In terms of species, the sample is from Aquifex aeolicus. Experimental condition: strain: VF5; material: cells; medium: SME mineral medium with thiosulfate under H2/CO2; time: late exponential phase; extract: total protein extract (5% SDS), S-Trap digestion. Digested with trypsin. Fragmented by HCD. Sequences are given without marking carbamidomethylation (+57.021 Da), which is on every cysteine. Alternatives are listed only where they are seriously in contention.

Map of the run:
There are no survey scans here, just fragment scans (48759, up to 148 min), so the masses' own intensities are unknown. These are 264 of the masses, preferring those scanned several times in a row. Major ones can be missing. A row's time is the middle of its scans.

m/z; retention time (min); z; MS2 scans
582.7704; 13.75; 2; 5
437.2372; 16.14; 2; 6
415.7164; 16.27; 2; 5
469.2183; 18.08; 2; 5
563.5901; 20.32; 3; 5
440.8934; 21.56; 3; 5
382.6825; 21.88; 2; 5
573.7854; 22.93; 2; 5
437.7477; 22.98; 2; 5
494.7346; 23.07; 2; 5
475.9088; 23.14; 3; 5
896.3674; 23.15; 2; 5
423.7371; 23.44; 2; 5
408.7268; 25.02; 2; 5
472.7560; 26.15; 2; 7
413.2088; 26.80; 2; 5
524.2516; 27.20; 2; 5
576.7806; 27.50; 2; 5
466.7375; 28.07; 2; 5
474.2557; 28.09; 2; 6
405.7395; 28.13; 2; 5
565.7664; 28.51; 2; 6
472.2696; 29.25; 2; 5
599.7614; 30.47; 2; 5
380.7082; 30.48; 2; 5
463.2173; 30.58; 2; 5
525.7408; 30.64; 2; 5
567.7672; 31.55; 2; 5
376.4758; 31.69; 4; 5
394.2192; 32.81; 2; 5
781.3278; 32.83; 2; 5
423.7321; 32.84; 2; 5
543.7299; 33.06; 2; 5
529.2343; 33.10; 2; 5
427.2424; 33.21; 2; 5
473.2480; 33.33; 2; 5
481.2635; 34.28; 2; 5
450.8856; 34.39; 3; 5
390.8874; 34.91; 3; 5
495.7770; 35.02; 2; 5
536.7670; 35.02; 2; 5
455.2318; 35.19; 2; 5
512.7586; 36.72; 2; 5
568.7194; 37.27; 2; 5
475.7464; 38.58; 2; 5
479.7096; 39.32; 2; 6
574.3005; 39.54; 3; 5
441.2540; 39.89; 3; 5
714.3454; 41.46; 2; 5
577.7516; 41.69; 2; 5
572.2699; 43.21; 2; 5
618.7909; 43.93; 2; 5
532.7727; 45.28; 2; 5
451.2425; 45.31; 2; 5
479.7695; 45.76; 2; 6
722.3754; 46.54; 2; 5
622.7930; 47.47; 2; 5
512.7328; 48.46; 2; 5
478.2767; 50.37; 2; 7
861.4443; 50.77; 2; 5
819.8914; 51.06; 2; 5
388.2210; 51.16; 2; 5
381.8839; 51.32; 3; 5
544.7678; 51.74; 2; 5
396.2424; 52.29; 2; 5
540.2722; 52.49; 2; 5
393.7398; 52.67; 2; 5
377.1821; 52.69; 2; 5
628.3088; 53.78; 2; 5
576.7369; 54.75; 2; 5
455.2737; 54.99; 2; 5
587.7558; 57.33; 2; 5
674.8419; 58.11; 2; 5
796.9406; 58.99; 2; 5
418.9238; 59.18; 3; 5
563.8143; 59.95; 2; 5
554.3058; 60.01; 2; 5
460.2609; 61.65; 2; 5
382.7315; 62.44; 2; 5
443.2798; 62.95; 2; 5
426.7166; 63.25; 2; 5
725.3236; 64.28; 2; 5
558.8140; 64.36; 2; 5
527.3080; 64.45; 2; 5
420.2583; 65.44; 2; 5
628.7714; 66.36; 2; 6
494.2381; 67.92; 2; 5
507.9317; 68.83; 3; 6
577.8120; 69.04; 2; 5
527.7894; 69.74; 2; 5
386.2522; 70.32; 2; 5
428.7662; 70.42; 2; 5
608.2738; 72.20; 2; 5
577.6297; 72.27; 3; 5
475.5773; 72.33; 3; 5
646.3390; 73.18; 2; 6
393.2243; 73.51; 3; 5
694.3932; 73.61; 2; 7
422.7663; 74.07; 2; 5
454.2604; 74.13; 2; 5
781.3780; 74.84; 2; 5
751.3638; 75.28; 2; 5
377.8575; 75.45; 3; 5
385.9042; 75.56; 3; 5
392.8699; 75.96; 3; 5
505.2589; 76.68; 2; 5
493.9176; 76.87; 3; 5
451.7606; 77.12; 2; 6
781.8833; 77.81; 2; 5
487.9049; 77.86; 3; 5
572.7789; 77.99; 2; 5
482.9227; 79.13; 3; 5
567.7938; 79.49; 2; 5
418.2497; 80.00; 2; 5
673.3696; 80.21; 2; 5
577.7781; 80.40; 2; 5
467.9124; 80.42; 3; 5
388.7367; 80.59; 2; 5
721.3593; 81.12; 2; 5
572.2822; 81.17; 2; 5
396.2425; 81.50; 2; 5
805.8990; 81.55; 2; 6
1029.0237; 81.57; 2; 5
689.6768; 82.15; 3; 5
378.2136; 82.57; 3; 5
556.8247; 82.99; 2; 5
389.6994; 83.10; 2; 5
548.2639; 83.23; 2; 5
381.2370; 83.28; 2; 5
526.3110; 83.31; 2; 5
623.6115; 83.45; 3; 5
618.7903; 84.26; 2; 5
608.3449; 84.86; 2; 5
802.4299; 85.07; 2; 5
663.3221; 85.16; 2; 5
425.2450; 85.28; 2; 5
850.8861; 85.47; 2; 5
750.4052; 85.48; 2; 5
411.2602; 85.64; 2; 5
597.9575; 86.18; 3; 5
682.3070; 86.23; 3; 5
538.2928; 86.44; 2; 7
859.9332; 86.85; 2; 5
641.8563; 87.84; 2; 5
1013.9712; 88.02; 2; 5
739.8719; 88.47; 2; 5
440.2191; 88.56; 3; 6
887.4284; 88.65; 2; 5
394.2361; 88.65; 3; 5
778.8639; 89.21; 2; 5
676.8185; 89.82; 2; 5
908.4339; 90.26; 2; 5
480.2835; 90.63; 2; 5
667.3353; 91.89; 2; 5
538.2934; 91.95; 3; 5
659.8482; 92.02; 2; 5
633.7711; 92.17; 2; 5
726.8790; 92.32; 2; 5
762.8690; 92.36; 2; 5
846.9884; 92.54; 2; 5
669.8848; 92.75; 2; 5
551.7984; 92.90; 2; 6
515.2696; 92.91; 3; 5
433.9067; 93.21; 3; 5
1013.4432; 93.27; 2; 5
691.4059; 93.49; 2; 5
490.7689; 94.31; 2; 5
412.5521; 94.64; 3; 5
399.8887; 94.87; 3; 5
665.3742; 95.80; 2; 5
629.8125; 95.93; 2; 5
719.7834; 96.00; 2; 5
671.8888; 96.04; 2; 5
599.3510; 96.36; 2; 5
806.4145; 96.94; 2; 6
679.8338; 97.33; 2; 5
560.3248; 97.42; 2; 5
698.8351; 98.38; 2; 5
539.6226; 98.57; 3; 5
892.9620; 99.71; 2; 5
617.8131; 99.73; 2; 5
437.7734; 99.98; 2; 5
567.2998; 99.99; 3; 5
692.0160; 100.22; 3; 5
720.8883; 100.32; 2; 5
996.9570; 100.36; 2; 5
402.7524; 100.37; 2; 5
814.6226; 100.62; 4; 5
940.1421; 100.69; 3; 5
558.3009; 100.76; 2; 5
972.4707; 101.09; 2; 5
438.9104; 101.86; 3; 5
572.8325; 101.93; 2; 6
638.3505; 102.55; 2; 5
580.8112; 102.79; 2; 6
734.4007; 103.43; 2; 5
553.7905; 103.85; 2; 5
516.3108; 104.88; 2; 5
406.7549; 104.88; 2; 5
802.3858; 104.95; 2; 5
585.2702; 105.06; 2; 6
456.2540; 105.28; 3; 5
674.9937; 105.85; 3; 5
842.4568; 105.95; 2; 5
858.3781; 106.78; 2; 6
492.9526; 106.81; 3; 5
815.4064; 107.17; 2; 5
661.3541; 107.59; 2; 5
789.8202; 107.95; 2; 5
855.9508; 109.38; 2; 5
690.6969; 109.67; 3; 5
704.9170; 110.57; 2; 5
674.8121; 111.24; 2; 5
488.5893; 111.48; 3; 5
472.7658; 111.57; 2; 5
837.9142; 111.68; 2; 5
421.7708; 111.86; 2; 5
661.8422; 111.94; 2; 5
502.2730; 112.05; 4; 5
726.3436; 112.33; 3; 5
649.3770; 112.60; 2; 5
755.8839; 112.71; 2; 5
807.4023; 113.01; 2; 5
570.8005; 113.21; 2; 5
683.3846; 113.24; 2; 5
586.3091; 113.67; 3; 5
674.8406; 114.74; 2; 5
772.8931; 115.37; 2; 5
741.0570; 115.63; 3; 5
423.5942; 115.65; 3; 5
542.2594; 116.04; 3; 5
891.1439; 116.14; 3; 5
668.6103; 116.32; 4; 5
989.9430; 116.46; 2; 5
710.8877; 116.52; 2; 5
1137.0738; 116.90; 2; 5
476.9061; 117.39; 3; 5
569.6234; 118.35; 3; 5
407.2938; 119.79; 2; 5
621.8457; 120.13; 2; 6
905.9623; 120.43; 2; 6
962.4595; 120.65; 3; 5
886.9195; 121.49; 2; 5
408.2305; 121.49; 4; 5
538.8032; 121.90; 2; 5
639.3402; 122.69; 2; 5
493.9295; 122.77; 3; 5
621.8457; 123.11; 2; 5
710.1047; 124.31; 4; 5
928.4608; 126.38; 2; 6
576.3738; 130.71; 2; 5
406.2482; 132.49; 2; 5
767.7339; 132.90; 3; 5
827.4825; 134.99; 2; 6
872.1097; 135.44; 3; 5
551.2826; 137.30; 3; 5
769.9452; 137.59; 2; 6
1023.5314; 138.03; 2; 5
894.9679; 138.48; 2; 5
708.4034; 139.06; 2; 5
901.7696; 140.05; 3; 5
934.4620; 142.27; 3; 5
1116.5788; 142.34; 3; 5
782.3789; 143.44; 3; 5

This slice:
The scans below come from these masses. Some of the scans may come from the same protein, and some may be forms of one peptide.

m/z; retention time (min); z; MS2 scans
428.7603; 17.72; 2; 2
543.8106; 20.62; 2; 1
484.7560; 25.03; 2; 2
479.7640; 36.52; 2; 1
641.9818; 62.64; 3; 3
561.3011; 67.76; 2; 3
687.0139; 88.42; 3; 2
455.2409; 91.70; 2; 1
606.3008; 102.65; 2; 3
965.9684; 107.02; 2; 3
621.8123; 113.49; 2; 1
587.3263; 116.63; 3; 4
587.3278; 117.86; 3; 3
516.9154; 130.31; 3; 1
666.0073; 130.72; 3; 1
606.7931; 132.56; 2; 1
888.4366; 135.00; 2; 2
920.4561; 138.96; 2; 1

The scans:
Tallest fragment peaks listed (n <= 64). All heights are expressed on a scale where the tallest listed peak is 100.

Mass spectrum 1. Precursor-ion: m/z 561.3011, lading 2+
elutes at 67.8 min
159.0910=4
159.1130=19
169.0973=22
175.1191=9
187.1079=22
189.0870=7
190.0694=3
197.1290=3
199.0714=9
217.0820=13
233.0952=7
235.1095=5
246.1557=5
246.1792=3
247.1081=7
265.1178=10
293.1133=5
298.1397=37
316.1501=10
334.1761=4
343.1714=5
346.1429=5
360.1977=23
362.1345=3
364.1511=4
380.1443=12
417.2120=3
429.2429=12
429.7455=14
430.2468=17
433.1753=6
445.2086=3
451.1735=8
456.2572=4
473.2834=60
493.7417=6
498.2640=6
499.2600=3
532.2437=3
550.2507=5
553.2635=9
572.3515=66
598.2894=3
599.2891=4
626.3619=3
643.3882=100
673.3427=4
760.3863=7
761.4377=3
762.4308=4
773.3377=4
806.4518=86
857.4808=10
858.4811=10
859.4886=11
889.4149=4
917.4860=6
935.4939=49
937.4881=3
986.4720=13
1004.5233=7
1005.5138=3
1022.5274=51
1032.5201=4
Fragment annotation: y1 +R at 175.1191, y2 +A at 246.1557, y3 +N at 360.1977, y4 +L at 473.2834, y5 +V at 572.3515, y6 +A at 643.3882, y7 +Y at 806.4518, y8 +E at 935.4939, y9 +S at 1022.5274, b2 +VS at 187.1079, b3 +E at 316.1501, b5 +YA at 550.2507, y3-NH3 at 343.1714, y4-NH3 at 456.2572, y6-NH3 at 626.3619, y8-H2O at 917.4860, y9-H2O at 1004.5233, b2-H2O at 169.0973, b3-H2O at 298.1397, b5-H2O at 532.2437, a2 at 159.1130, int SE-CO at 189.0870, int SE-H2O at 199.0714, int SE at 217.0820, int YA at 235.1095, int EY-CO at 265.1178, int EY at 293.1133, int YAV at 334.1761, int SEY-H2O at 362.1345, int EYA at 364.1511, int SEY at 380.1443
Top hit: VSEYAVLNAR (confidence 99%)
From: Probable glycine dehydrogenase (decarboxylating) subunit 2 (gcvPB, O67740)

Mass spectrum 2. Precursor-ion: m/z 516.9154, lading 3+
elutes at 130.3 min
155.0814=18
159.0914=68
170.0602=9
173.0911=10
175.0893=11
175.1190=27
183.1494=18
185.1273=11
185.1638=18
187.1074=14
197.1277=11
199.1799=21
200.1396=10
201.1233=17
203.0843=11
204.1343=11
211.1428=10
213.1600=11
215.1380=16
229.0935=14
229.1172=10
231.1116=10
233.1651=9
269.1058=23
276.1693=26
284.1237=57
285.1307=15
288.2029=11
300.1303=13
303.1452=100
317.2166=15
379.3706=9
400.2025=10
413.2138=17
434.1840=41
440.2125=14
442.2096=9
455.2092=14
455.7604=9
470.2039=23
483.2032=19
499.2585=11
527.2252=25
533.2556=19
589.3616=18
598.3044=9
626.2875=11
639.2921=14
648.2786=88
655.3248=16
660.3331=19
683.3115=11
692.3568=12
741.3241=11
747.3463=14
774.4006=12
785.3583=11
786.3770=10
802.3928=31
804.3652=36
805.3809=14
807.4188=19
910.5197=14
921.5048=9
Fragment annotation: y2 +HF at 303.1452, y3 +M at 434.1840, y4 +V at 533.2556, y5 +D at 648.2786, y6 +V at 747.3463, y7 +G at 804.3652, b2 +FK at 276.1693, b7 at 802.3928, b4-NH3 at 413.2138, b7-NH3 at 785.3583, b12-H2O++ at 683.3115, int PGE at 284.1237, int PGEW at 470.2039, int DVMH at 483.2032, int PGEWG at 527.2252, int PGEWGV at 626.2875, imm(W) at 159.0914
Top hit: FKPGEWGVDVMHF (confidence 99%)
From: Probable glycine dehydrogenase (decarboxylating) subunit 2 (gcvPB, O67740)

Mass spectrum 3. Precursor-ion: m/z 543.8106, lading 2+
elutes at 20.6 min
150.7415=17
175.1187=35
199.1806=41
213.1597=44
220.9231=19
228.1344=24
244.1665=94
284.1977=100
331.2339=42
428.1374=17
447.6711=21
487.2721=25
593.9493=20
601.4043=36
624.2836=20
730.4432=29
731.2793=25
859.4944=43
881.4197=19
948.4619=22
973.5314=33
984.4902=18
Fragment annotation: y5 at 601.4043, y6 +E at 730.4432, y7 +E at 859.4944, y8 +N at 973.5314, y8++ at 487.2721, b2 +IN at 228.1344
Top hit: INEELVNKK (confidence 99%)
From: Probable glycine dehydrogenase (decarboxylating) subunit 2 (gcvPB, O67740)

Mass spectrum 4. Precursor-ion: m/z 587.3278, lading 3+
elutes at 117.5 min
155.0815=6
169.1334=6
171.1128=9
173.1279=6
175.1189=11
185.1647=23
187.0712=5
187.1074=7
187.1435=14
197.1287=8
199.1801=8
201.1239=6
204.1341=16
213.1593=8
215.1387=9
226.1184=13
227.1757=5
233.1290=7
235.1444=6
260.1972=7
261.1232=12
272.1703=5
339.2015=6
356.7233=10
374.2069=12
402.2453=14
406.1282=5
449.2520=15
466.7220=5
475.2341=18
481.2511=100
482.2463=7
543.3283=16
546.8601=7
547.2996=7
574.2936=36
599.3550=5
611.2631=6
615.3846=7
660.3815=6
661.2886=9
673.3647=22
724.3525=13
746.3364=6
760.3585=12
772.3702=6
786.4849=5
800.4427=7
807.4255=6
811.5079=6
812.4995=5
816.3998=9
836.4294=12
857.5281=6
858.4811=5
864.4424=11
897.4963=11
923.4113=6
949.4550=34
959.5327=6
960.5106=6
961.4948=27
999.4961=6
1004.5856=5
Fragment annotation: y2 +GK at 204.1341, y5 +EYD at 611.2631, y6 +I at 724.3525, y8 +PQ at 949.4550, y8++ at 475.2341, b5 at 615.3846, b6++ +P at 356.7233, b7 +V at 811.5079, b14++ at 807.4255, y2-NH3 at 187.1074, y8-NH3++ at 466.7220
Top hit: LKPYLPVPQIEYDGK (confidence 99%)
From: Probable glycine dehydrogenase (decarboxylating) subunit 2 (gcvPB, O67740)

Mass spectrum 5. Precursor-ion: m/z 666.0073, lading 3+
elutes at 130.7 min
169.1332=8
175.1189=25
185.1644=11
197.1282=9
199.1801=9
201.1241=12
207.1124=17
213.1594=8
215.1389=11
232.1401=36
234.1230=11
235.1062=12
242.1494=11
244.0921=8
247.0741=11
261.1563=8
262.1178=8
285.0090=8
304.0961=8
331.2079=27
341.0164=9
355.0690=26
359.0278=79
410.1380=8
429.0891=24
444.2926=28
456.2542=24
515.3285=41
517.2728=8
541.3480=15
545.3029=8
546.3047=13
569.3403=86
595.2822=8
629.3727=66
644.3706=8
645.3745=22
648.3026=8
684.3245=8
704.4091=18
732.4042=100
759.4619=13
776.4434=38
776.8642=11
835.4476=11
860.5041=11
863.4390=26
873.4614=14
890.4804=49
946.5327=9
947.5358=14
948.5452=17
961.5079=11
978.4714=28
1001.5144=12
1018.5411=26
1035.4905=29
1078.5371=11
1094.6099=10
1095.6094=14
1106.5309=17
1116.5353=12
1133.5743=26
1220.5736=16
Fragment annotation: y1 +R at 175.1189, y2 +G at 232.1401, y3 +V at 331.2079, y4 +L at 444.2926, y5 +A at 515.3285, y6 +N at 629.3727, y7 +F at 776.4434, y8 +N at 890.4804, y10 +GA at 1018.5411, y11 +D at 1133.5743, b4 at 456.2542, b5 +L at 569.3403, b6 +Y at 732.4042, b7 +M at 863.4390, b8 +D at 978.4714, b9 +G at 1035.4905, b10 +A at 1106.5309, b11 +N at 1220.5736, b12++ +F at 684.3245, b14++ +NA at 776.8642, y8-NH3 at 873.4614, y10-NH3 at 1001.5144, y11-NH3 at 1116.5353, a5 at 541.3480, a6 at 704.4091, a7 at 835.4476, a10 at 1078.5371, int LV-CO at 185.1644, int LV at 213.1594, int NF-CO at 234.1230, int DGA at 244.0921, int MD at 247.0741, int NF at 262.1178, int MDG at 304.0961, int YMD at 410.1380
Top hit: RDALLYMDGANFNALVGR (confidence 99%)
From: Probable glycine dehydrogenase (decarboxylating) subunit 2 (gcvPB, O67740)

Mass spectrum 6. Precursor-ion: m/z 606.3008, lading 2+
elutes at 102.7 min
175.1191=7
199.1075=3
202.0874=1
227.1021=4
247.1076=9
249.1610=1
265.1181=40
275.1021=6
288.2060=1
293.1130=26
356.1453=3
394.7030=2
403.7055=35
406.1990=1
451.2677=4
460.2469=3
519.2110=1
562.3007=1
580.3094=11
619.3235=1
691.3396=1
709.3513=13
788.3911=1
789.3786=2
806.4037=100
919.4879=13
Fragment annotation: y1 +R at 175.1191, y2 +L at 288.2060, y3 +Y at 451.2677, y4 +E at 580.3094, y5 +E at 709.3513, y6 +P at 806.4037, y6++ at 403.7055, y7 +L at 919.4879, y7++ at 460.2469, b2 +EY at 293.1130, b3 +L at 406.1990, y4-H2O at 562.3007, y5-H2O at 691.3396, y6-H2O at 788.3911, y6-NH3 at 789.3786, y6-H2O++ at 394.7030, b2-H2O at 275.1021, a2 at 265.1181, int PE-CO at 199.1075, int PE at 227.1021, int PEE at 356.1453, int PEEY at 519.2110
Top hit: EYLPEEYLR (confidence 99%)
From: Probable glycine dehydrogenase (decarboxylating) subunit 2 (gcvPB, O67740)

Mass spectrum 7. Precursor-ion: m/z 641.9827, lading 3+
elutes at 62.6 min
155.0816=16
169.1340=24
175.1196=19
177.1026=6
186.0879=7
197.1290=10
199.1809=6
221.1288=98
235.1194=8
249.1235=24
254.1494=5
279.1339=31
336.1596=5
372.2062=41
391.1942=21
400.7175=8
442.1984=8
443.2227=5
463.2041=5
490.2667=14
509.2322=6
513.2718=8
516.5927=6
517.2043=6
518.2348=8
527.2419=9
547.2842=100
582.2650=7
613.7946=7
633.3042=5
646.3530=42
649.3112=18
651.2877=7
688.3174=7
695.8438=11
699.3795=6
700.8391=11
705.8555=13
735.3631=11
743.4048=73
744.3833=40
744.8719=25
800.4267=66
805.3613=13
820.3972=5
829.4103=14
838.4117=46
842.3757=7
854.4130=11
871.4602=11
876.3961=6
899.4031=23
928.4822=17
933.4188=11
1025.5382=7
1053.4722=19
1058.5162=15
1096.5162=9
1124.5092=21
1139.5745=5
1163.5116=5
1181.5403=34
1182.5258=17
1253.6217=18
Fragment annotation: y1 +R at 175.1196, y3 +SE at 391.1942, y4 +V at 490.2667, y5 +G at 547.2842, y6 +V at 646.3530, y7 +P at 743.4048, y7++ at 372.2062, y8 +G at 800.4267, y8++ at 400.7175, y9 +A at 871.4602, y10 +G at 928.4822, y11 +P at 1025.5382, y11++ at 513.2718, y13 +GG at 1139.5745, y15 +GG at 1253.6217, y16++ +H at 695.8438, y19++ +STP at 838.4117, b2 +TF at 249.1235, b3 +S at 336.1596, b9 at 842.3757, b10 +G at 899.4031, b12 +PG at 1053.4722, b12++ at 527.2419, b13 +A at 1124.5092, b14 +G at 1181.5403, y17-H2O++ at 735.3631, y19-H2O++ at 829.4103, b12-H2O++ at 518.2348, b14-H2O at 1163.5116, b14-H2O++ at 582.2650, a2 at 221.1288, a13 at 1096.5162, int GP at 155.0816, int PV-CO at 169.1340, int GAG at 186.0879, int PV at 197.1290, int PH at 235.1194, int GPV at 254.1494, int PHGGGG at 463.2041
Top hit: TFSTPHGGGGPGAGPVGVSER (confidence 99%)
From: Probable glycine dehydrogenase (decarboxylating) subunit 2 (gcvPB, O67740)

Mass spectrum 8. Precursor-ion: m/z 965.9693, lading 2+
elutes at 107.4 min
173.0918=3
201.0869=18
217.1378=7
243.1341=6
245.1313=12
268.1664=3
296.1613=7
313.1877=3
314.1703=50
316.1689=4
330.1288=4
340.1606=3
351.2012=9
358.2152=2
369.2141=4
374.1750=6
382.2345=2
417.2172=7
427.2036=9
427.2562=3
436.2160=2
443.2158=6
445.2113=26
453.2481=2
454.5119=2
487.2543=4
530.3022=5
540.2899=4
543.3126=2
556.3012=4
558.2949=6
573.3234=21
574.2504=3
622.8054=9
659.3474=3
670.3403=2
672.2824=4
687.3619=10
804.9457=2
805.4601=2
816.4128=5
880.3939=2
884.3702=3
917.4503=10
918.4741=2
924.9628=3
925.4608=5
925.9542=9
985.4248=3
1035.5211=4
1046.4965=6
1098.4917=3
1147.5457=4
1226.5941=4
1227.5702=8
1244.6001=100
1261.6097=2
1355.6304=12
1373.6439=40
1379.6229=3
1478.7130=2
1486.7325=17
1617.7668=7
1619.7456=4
Fragment annotation: y5 at 573.3234, y6 +N at 687.3619, y7 +E at 816.4128, y8 +T at 917.4503, y9 +E at 1046.4965, y10 +T at 1147.5457, y11 +P at 1244.6001, y11++ at 622.8054, y12 +E at 1373.6439, y13 +I at 1486.7325, y14 +M at 1617.7668, b2 +EA at 201.0869, b3 +L at 314.1703, b4 +M at 445.2113, b5 +I at 558.2949, y5-NH3 at 556.3012, y6-NH3 at 670.3403, y11-H2O at 1226.5941, y11-NH3 at 1227.5702, y12-H2O at 1355.6304, b3-H2O at 296.1613, b4-H2O at 427.2036, b5-H2O at 540.2899, a2 at 173.0918, a4 at 417.2172, a5 at 530.3022, int LM-CO at 217.1378, int IE at 243.1341, int LM at 245.1313, int ALM at 316.1689, int LMI at 358.2152, int MIE at 374.1750, int PTETEN at 672.2824
Top hit: EALMIEPTETENPDTLK (confidence 99%)
From: Probable glycine dehydrogenase (decarboxylating) subunit 2 (gcvPB, O67740)

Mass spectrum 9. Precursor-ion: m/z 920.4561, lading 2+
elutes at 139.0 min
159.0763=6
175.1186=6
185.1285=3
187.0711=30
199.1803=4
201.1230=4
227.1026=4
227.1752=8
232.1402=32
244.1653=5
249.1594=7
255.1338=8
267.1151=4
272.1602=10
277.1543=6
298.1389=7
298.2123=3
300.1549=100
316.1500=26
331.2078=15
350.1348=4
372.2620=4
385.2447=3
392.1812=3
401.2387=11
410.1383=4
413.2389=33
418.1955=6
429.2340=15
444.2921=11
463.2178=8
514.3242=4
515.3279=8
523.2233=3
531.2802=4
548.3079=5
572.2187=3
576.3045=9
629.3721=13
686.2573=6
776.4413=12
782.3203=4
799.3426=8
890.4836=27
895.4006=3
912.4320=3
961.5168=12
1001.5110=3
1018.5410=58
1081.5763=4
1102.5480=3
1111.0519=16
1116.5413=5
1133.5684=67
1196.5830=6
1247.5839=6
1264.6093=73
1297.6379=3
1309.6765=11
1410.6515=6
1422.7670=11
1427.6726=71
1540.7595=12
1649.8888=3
Against scan 5, this peptide measures about 156.10 Da lighter. Shared peaks include scan 5's y3, y4, y5, y6, y7, y8, y10 and y11. Moved by the same mass: scan 5's b4 to 300.1549 (b3 here), b5 to 413.2389 (b4 here), b6 to 576.3045 (b5 here).
Fragment annotation: y1 +R at 175.1186, y2 +G at 232.1402, y3 +V at 331.2078, y4 +L at 444.2921, y5 +A at 515.3279, y6 +N at 629.3721, y7 +F at 776.4413, y8 +N at 890.4836, y9 +A at 961.5168, y10 +G at 1018.5410, y11 +D at 1133.5684, y12 +M at 1264.6093, y13 +Y at 1427.6726, y14 +L at 1540.7595, b2 +DA at 187.0711, b3 +L at 300.1549, b4 +L at 413.2389, b5 +Y at 576.3045, y10-NH3 at 1001.5110, y11-NH3 at 1116.5413, y12-NH3 at 1247.5839, y13-NH3 at 1410.6515, a2 at 159.0763, a3 at 272.1602, a4 at 385.2447, a5 at 548.3079, int AL at 185.1285, int LL-CO at 199.1803, int LL at 227.1752, int LY-CO at 249.1594, int LY at 277.1543, int ALL at 298.2123, int YMD at 410.1383, int LYMD at 523.2233
Top hit: DALLYMDGANFNALVGR (confidence 99%)
From: Probable glycine dehydrogenase (decarboxylating) subunit 2 (gcvPB, O67740)

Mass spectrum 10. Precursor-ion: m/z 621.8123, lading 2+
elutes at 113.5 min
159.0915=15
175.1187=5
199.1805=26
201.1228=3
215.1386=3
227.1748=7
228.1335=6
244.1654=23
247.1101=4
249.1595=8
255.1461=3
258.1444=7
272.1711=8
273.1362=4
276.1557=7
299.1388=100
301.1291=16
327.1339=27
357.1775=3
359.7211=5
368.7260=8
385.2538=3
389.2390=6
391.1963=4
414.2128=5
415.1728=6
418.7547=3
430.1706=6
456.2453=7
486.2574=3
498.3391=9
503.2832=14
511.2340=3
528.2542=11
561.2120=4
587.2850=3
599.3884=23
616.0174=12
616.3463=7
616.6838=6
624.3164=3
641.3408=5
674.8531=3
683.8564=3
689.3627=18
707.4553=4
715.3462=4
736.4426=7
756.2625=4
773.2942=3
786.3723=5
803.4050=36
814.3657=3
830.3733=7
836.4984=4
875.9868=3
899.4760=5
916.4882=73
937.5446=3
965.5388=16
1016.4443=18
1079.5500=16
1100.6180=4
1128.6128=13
Fragment annotation: y2 +EK at 276.1557, y3 +I at 389.2390, y4 +N at 503.2832, y5 +W at 689.3627, y6 +N at 803.4050, y7 +L at 916.4882, y8 +Y at 1079.5500, b2 +YY at 327.1339, y2-H2O at 258.1444, y4-NH3 at 486.2574, y6-NH3 at 786.3723, a2 at 299.1388, int NW-CO at 273.1362, int NW at 301.1291, int NIE at 357.1775, int YLN at 391.1963, int LNW at 414.2128, int NWN at 415.1728, int LNWN at 528.2542, imm(W) at 159.0915
Top hit: YYLNWNIEK (confidence 99%)
From: Probable glycine dehydrogenase (decarboxylating) subunit 2 (gcvPB, O67740)
Likely interfering peptide: LGGRPILEEYHTLIPR (3+), giving y1 at 175.1187, b3 at 228.1335, y2 at 272.1711, y3 at 385.2538, y4 at 498.3391, y5 at 599.3884, b7 at 707.4553, y6 at 736.4426, b8 at 836.4984, b9 at 965.5388, b10 at 1128.6128

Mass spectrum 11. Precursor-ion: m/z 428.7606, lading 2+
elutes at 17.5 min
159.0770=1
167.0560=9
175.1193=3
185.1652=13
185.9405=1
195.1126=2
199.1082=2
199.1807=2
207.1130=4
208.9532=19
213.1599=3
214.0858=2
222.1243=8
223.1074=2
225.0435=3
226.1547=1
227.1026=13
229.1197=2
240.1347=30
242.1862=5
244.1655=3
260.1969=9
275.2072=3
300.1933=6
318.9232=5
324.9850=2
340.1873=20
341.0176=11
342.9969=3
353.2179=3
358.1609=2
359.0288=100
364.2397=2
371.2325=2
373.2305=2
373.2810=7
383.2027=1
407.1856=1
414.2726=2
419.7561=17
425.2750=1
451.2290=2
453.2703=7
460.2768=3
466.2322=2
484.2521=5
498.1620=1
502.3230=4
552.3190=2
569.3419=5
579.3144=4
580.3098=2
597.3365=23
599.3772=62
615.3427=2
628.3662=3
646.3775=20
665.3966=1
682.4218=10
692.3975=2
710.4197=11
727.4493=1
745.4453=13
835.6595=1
Fragment annotation: y2 +LK at 260.1969, y3 +I at 373.2810, y4 +E at 502.3230, y5 +P at 599.3772, y5++ at 300.1933, y6++ +K at 364.2397, y2-H2O at 242.1862, b2-H2O at 240.1347, b4-H2O at 466.2322, b5-H2O at 579.3144, b6-H2O at 692.3975, parent-H2O++ at 419.7561, int PEI at 340.1873, int PEIL at 453.2703
Top hit: EKPEILK (confidence 99%)
From: Probable glycine dehydrogenase (decarboxylating) subunit 2 (gcvPB, O67740)

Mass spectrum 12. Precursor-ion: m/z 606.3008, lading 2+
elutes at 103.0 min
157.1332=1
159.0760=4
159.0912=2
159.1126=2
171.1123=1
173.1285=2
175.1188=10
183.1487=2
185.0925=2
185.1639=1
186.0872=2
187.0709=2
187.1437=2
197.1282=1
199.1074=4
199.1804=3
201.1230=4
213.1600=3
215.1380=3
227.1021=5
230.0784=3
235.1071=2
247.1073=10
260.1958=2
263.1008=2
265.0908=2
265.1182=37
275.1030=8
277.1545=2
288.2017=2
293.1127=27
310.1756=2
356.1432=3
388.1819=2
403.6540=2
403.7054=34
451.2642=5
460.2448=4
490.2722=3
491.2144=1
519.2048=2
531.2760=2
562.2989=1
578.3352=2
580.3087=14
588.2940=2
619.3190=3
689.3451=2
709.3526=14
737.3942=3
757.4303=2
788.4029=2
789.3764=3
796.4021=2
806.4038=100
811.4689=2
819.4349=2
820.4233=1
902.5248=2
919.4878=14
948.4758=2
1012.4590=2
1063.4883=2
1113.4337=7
Same precursor as scan 6 and at about the same time. Shared peaks include that scan's y2, y3, y4, y5, y6, y6++, y7 and y7++.
Fragment annotation: y1 +R at 175.1188, y2 +L at 288.2017, y3 +Y at 451.2642, y4 +E at 580.3087, y5 +E at 709.3526, y6 +P at 806.4038, y6++ at 403.7054, y7 +L at 919.4878, y7++ at 460.2448, b2 +EY at 293.1127, y4-H2O at 562.2989, y6-NH3 at 789.3764, b2-H2O at 275.1030, b3-H2O at 388.1819, a2 at 265.1182, int PE-CO at 199.1074, int PE at 227.1021, int YL at 277.1545, int PEE at 356.1432, int PEEY at 519.2048
Top hit: EYLPEEYLR (confidence 99%)
From: Probable glycine dehydrogenase (decarboxylating) subunit 2 (gcvPB, O67740)

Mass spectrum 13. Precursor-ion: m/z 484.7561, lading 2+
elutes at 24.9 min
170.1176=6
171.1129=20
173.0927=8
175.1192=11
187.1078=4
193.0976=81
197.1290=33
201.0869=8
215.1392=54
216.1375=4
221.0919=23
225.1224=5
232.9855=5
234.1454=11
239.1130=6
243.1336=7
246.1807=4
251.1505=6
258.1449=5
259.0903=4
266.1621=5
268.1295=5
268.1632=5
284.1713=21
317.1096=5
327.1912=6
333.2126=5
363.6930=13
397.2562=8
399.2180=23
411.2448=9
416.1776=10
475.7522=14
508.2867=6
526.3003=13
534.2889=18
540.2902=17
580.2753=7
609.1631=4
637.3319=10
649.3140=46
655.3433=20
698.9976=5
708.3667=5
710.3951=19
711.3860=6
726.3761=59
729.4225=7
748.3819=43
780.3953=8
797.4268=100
Fragment annotation: y2 +HK at 284.1713, y3 +L at 397.2562, y4 +E at 526.3003, y5 +E at 655.3433, y6 +A at 726.3761, y6++ at 363.6930, b2 +EI at 243.1336, y2-H2O at 266.1621, y4-H2O at 508.2867, y5-H2O at 637.3319, y6-H2O at 708.3667, b2-H2O at 225.1224, a2 at 215.1392, parent-H2O++ at 475.7522
Top hit: EIAEELHK (confidence 99%)
From: Probable glycine dehydrogenase (decarboxylating) subunit 2 (gcvPB, O67740)
Likely interfering peptide: AVSGLEHVR (2+), giving b2 at 171.1129, y1 at 175.1192, b3 at 258.1449, y3 at 411.2448, y4 at 540.2902, y6 at 710.3951, y7 at 797.4268

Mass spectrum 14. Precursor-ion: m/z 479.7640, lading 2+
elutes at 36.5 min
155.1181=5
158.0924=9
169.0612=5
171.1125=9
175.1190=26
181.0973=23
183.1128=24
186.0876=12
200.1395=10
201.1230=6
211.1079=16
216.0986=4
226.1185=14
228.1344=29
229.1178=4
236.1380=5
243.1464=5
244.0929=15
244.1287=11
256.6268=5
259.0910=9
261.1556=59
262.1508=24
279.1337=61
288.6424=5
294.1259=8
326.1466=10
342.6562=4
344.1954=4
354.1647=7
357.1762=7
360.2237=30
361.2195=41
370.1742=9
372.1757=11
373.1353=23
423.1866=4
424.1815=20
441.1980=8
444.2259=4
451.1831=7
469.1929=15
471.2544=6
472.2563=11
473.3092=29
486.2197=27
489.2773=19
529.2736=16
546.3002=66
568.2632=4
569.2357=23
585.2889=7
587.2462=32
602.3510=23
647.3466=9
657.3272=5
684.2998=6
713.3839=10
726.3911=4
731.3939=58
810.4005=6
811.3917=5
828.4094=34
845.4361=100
Compared with scan 3, this peptide measures about 128.09 Da lighter. The peaks in common include that scan's b2. Shifted by that mass: scan 3's y5 to 473.3092 (y4 here), y6 to 602.3510 (y5 here), y7 to 731.3939 (y6 here), y8 to 845.4361 (y7 here).
Fragment annotation: y2 +NK at 261.1556, y3 +V at 360.2237, y4 +L at 473.3092, y5 +E at 602.3510, y6 +E at 731.3939, y7 +N at 845.4361, b2 +IN at 228.1344, b3 +E at 357.1762, b4 +E at 486.2197, y2-H2O at 243.1464, y2-NH3 at 244.1287, y6-H2O at 713.3839, y7-NH3 at 828.4094, b2-NH3 at 211.1079, b4-NH3 at 469.1929, a2 at 200.1395, parent-NH3++ at 471.2544, int NE-CO at 216.0986, int NE at 244.0929, int EE at 259.0910, int EEL-H2O at 354.1647, int EEL at 372.1757, int NEE at 373.1353
Top hit: INEELVNK (confidence 99%)
From: Probable glycine dehydrogenase (decarboxylating) subunit 2 (gcvPB, O67740)

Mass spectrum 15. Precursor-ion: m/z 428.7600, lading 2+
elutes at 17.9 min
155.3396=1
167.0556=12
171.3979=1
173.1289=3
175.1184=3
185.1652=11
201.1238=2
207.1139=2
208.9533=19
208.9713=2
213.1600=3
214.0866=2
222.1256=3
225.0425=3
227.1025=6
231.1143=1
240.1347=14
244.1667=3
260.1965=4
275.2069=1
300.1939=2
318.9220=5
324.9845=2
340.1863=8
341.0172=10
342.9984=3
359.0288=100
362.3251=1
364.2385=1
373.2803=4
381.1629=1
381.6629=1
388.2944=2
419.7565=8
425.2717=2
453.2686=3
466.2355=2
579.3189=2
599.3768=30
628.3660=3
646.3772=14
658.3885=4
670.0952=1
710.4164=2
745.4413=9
The same precursor as scan 11 and at about the same time. The peaks in common include that scan's y2, y3, y5, y5++ and y6++.
Fragment annotation: y2 +LK at 260.1965, y3 +I at 373.2803, y5 +PE at 599.3768, y5++ at 300.1939, y6++ +K at 364.2385, b6 at 710.4164, b2-H2O at 240.1347, b4-H2O at 466.2355, b5-H2O at 579.3189, parent-H2O++ at 419.7565, int PEI at 340.1863, int PEIL at 453.2686
Top hit: EKPEILK (confidence 95%)
From: Probable glycine dehydrogenase (decarboxylating) subunit 2 (gcvPB, O67740)

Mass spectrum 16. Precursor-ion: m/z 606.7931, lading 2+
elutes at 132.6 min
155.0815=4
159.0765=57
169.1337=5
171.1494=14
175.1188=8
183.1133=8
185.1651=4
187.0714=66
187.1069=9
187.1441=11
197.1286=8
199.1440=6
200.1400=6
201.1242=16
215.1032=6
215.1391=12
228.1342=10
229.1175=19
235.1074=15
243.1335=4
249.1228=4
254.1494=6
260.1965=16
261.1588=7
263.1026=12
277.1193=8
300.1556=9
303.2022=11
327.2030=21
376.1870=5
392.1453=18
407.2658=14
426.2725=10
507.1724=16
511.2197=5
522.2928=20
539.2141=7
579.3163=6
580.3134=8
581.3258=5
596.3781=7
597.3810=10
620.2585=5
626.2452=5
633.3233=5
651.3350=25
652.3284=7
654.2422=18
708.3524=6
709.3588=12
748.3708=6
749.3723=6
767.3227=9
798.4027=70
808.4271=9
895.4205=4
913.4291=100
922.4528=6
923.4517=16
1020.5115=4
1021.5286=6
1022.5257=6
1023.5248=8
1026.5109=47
Fragment annotation: y2 +IK at 260.1965, y3 +F at 407.2658, y4 +D at 522.2928, y5 +E at 651.3350, y6 +F at 798.4027, y7 +D at 913.4291, y8 +L at 1026.5109, b2 +GE at 187.0714, b3 +L at 300.1556, y5-H2O at 633.3233, y7-H2O at 895.4205, a2 at 159.0765, int LD-CO at 201.1242, int EL-CO at 215.1391, int LD at 229.1175, int DF-CO at 235.1074, int EL at 243.1335, int FE-CO at 249.1228, int FI at 261.1588, int DF at 263.1026, int FE at 277.1193, int LDF at 376.1870, int DFE at 392.1453, int DFED at 507.1724, int FEDF at 539.2141
Top hit: GELDFEDFIK (confidence 99%)
From: Probable glycine dehydrogenase (decarboxylating) subunit 2 (gcvPB, O67740)

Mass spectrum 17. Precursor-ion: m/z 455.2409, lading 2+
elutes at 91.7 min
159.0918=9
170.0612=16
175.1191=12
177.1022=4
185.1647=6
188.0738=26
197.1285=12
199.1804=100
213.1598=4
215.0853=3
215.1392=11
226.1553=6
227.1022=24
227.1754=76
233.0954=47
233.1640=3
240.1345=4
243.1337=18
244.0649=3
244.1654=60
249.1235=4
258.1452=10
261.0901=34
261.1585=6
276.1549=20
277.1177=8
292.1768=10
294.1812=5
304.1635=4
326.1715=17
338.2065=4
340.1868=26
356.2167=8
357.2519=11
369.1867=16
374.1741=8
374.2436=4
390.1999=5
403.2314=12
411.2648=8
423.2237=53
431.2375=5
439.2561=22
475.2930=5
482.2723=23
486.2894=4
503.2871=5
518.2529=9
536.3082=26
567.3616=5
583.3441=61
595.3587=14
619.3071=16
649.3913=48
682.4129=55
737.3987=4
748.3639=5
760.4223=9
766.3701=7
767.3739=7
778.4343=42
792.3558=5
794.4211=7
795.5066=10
Fragment annotation: y2 +EK at 276.1549, y3 +F at 423.2237, y4 +I at 536.3082, y5 +L at 649.3913, y6 +E at 778.4343, b2 +ME at 261.0901, b3 +L at 374.1741, y2-H2O at 258.1452, y6-H2O at 760.4223, a2 at 233.0954, int ELI-H2O at 338.2065, int ELI at 356.2167, int LIF at 374.2436, int IFE at 390.1999, int ELIF at 503.2871
Top hit: MELIFEK (confidence 99%)
From: Probable glycine dehydrogenase (decarboxylating) subunit 2 (gcvPB, O67740)
Likely interfering peptide: IIVPEIPK (2+), giving b2 at 227.1754, y2 at 244.1654, y3 at 357.2519, y4 at 486.2894, y5 at 583.3441, y6 at 682.4129

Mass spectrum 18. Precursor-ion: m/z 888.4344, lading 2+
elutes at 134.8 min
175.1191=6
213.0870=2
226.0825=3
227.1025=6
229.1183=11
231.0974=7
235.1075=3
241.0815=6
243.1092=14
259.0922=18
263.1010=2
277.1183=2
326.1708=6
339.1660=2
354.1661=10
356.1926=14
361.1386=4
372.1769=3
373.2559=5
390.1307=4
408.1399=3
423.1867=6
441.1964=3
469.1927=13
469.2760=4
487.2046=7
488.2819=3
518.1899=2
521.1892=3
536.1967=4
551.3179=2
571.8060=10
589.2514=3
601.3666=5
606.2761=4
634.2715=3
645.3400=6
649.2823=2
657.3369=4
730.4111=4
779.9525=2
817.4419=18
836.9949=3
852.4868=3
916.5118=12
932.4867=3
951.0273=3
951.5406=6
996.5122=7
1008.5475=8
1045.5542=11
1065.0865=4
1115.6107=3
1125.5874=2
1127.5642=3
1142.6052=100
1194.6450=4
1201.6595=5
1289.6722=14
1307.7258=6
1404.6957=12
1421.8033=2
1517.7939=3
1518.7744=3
Fragment annotation: y1 +R at 175.1191, y3 +VV at 373.2559, y4 +D at 488.2819, y5 +L at 601.3666, y6 +E at 730.4111, y7 +S at 817.4419, y8 +V at 916.5118, y9 +E at 1045.5542, y10 +P at 1142.6052, y10++ at 571.8060, y11 +F at 1289.6722, y11++ at 645.3400, y12 +D at 1404.6957, y13 +L at 1517.7939, b2 +EE at 259.0922, b3 +L at 372.1769, b4 +D at 487.2046, b5 +F at 634.2715, y10-NH3 at 1125.5874, b2-H2O at 241.0815, b3-H2O at 354.1661, b4-H2O at 469.1927, a2 at 231.0974, a5 at 606.2761, int PE at 227.1025, int LD at 229.1183, int DF-CO at 235.1075, int DF at 263.1010, int PEV at 326.1708
Top hit: EELDFPEVSELDVVR (confidence 99%)
From: Probable glycine dehydrogenase (decarboxylating) subunit 2 (gcvPB, O67740)
Likely interfering peptide: NQLIINEVSTLYLAGK (2+), giving b2 at 243.1092, b3 at 356.1926, b4 at 469.2760, y5 at 551.3179, y8 at 852.4868, y12 at 1307.7258

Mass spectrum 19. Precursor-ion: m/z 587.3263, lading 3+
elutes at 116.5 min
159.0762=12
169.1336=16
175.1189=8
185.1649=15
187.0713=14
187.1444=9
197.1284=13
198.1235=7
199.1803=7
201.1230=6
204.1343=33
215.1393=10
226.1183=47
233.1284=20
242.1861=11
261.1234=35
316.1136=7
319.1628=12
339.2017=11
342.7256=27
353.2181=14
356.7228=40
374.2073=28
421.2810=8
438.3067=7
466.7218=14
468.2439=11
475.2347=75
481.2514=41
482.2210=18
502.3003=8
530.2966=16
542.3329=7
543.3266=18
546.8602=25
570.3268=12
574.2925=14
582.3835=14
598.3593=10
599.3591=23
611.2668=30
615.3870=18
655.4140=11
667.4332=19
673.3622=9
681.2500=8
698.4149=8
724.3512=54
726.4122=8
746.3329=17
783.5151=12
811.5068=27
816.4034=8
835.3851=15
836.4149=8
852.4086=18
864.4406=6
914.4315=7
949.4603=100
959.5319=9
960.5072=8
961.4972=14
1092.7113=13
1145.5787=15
Same precursor as scan 4. Shared peaks include scan 4's b5, b6++, b7, y2, y5, y6, y8 and y8++.
Fragment annotation: y2 +GK at 204.1343, y3 +D at 319.1628, y4 +Y at 482.2210, y5 +E at 611.2668, y6 +I at 724.3512, y7 +Q at 852.4086, y8 +P at 949.4603, y8++ at 475.2347, y10 +PV at 1145.5787, b2 +LK at 242.1861, b4 +PY at 502.3003, b5 +L at 615.3870, b6++ +P at 356.7228, b7 +V at 811.5068, y7-NH3 at 835.3851, y8-NH3++ at 466.7218, b5-NH3 at 598.3593, a7 at 783.5151, int PV-CO at 169.1336, int PV at 197.1284, int PQ-CO at 198.1235, int PQ at 226.1183, int PY-CO at 233.1284, int PY at 261.1234, int PQI at 339.2017, int PYL at 374.2073, int PQIE at 468.2439, int PYLPV at 570.3268, int PQIEYD at 746.3329
Top hit: LKPYLPVPQIEYDGK (confidence 99%)
From: Probable glycine dehydrogenase (decarboxylating) subunit 2 (gcvPB, O67740)

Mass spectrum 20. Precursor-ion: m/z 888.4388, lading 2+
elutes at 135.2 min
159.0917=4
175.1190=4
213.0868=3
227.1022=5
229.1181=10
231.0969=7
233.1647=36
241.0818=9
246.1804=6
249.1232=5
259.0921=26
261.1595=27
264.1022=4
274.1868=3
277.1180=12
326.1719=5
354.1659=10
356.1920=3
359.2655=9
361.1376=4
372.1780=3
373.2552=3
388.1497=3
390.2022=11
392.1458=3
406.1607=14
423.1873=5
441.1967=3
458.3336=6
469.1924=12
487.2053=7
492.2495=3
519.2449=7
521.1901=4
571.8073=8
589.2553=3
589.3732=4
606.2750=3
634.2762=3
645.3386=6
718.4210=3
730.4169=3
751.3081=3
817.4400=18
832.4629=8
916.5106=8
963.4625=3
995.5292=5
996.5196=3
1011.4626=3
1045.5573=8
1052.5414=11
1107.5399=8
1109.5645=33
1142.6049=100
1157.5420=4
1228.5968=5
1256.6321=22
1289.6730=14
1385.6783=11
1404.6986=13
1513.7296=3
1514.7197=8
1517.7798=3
Same precursor as scan 18 and at about the same time. Shared peaks include scan 18's y8, y9, y10, y10++, y11, y11++, y12 and y13.
Fragment annotation: y1 +R at 175.1190, y2 +V at 274.1868, y3 +V at 373.2552, y6 +ELD at 730.4169, y7 +S at 817.4400, y8 +V at 916.5106, y9 +E at 1045.5573, y10 +P at 1142.6049, y10++ at 571.8073, y11 +F at 1289.6730, y11++ at 645.3386, y12 +D at 1404.6986, y13 +L at 1517.7798, b2 +EE at 259.0921, b3 +L at 372.1780, b4 +D at 487.2053, b5 +F at 634.2762, b2-H2O at 241.0818, b3-H2O at 354.1659, b4-H2O at 469.1924, a2 at 231.0969, a5 at 606.2750, int PE at 227.1022, int LD at 229.1181, int PEV at 326.1719
Top hit: EELDFPEVSELDVVR (confidence 99%)
From: Probable glycine dehydrogenase (decarboxylating) subunit 2 (gcvPB, O67740)

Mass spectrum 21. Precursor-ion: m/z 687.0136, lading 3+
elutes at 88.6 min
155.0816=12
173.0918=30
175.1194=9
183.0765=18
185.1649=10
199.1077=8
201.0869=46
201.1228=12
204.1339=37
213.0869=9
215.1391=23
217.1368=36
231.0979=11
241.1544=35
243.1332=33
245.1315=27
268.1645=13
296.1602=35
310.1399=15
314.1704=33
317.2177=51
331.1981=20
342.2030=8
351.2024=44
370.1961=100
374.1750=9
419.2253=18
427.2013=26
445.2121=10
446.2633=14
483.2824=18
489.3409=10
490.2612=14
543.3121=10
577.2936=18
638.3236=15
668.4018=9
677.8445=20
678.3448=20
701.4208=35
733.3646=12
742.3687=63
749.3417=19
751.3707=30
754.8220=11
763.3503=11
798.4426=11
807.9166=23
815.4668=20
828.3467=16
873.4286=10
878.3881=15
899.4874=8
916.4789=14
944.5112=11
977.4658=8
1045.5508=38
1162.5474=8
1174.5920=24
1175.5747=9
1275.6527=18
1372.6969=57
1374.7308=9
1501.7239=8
Relative to scan 8, the neutral mass is about 128.09 Da heavier. Shared peaks include that scan's b2, b3 and b4. Moved by the same mass: scan 8's y5 to 701.4208 (y6 here), y6 to 815.4668 (y7 here), y7 to 944.5112 (y8 here), y8 to 1045.5508 (y9 here), y9 to 1174.5920 (y10 here).
Fragment annotation: y4 at 489.3409, y6 +PD at 701.4208, y7 +N at 815.4668, y8 +E at 944.5112, y9 +T at 1045.5508, y10 +E at 1174.5920, y11 +T at 1275.6527, y11++ at 638.3236, y12 +P at 1372.6969, y13 +E at 1501.7239, y13++ at 751.3707, y14++ +I at 807.9166, y15++ +M at 873.4286, b2 +EA at 201.0869, b3 +L at 314.1704, b4 +M at 445.2121, y6-H2O++ at 342.2030, y7-NH3 at 798.4426, y12-H2O++ at 677.8445, y12-NH3++ at 678.3448, y13-H2O++ at 742.3687, b2-H2O at 183.0765, b3-H2O at 296.1602, b4-H2O at 427.2013, a2 at 173.0918, int PT at 199.1077, int PD at 213.0869, int TL at 215.1391, int LM-CO at 217.1368, int TE at 231.0979, int IE at 243.1332, int LM at 245.1315, int MIE at 374.1750
Top hit: EALMIEPTETENPDTLKK (confidence 99%)
From: Probable glycine dehydrogenase (decarboxylating) subunit 2 (gcvPB, O67740)

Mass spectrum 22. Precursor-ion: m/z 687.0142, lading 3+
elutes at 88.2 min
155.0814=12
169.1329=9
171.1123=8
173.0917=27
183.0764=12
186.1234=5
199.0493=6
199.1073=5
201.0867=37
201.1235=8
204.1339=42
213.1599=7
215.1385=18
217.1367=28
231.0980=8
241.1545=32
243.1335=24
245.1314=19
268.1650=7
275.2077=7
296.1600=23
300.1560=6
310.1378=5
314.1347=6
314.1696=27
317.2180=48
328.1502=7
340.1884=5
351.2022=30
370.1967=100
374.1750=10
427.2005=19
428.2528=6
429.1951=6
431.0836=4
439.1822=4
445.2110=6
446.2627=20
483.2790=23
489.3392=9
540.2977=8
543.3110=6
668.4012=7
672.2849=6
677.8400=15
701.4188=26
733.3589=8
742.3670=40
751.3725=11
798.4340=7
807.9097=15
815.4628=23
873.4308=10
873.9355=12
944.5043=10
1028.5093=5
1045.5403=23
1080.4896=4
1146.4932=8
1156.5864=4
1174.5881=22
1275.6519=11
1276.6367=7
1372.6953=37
The same precursor as scan 21 and at about the same time. The peaks in common include scan 21's y7, y8, y10, y11, y12, y13++, y14++ and y15++.
Fragment annotation: y2 +KK at 275.2077, y4 +TL at 489.3392, y6 +PD at 701.4188, y7 +N at 815.4628, y8 +E at 944.5043, y10 +ET at 1174.5881, y11 +T at 1275.6519, y12 +P at 1372.6953, y13++ +E at 751.3725, y14++ +I at 807.9097, y15++ +M at 873.4308, b2 +EA at 201.0867, b3 +L at 314.1696, b4 +M at 445.2110, y7-NH3 at 798.4340, y10-H2O at 1156.5864, y12-H2O++ at 677.8400, y13-H2O++ at 742.3670, b2-H2O at 183.0764, b3-H2O at 296.1600, b4-H2O at 427.2005, a2 at 173.0917, int PT-CO at 171.1123, int PT at 199.1073, int TL at 215.1385, int LM-CO at 217.1367, int TE at 231.0980, int IE at 243.1335, int LM at 245.1314, int EPT-H2O at 310.1378, int PDT at 314.1347, int EPT at 328.1502, int IEP at 340.1884, int MIE at 374.1750, int PTET at 429.1951, int PTETEN at 672.2849, y15++ iso1 at 873.9355
Top hit: EALMIEPTETENPDTLKK (confidence 99%)
From: Probable glycine dehydrogenase (decarboxylating) subunit 2 (gcvPB, O67740)

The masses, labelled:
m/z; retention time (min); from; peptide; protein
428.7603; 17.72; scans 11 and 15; EKPEILK; gcvPB
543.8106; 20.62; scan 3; INEELVNKK; gcvPB
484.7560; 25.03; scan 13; EIAEELHK; gcvPB
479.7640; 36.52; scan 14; INEELVNK; gcvPB
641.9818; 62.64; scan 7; TFSTPHGGGGPGAGPVGVSER; gcvPB
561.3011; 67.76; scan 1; VSEYAVLNAR; gcvPB
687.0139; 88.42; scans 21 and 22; EALMIEPTETENPDTLKK; gcvPB
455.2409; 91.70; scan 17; MELIFEK; gcvPB
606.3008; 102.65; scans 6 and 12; EYLPEEYLR; gcvPB
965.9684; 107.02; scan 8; EALMIEPTETENPDTLK; gcvPB
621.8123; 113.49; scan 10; YYLNWNIEK; gcvPB
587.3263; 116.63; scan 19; LKPYLPVPQIEYDGK; gcvPB
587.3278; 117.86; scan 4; LKPYLPVPQIEYDGK; gcvPB
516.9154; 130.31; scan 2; FKPGEWGVDVMHF; gcvPB
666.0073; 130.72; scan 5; RDALLYMDGANFNALVGR; gcvPB
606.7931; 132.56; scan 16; GELDFEDFIK; gcvPB
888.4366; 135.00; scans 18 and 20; EELDFPEVSELDVVR; gcvPB
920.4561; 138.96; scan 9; DALLYMDGANFNALVGR; gcvPB

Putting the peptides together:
- Scans 1, 2, 3, 4, 5, 6, 7, 8, 9, 10, 11, 12, 13, 14, 15, 16, 17, 18, 19, 20, 21 and 22: 17 peptides of Probable glycine dehydrogenase (decarboxylating) subunit 2 (gcvPB, O67740). These scans cover residues 1-7, 29-52, 82-90, 190-199, 225-263, 268-303, 305-313, 345-354, 416-433 and 447-453 of its 482 residues.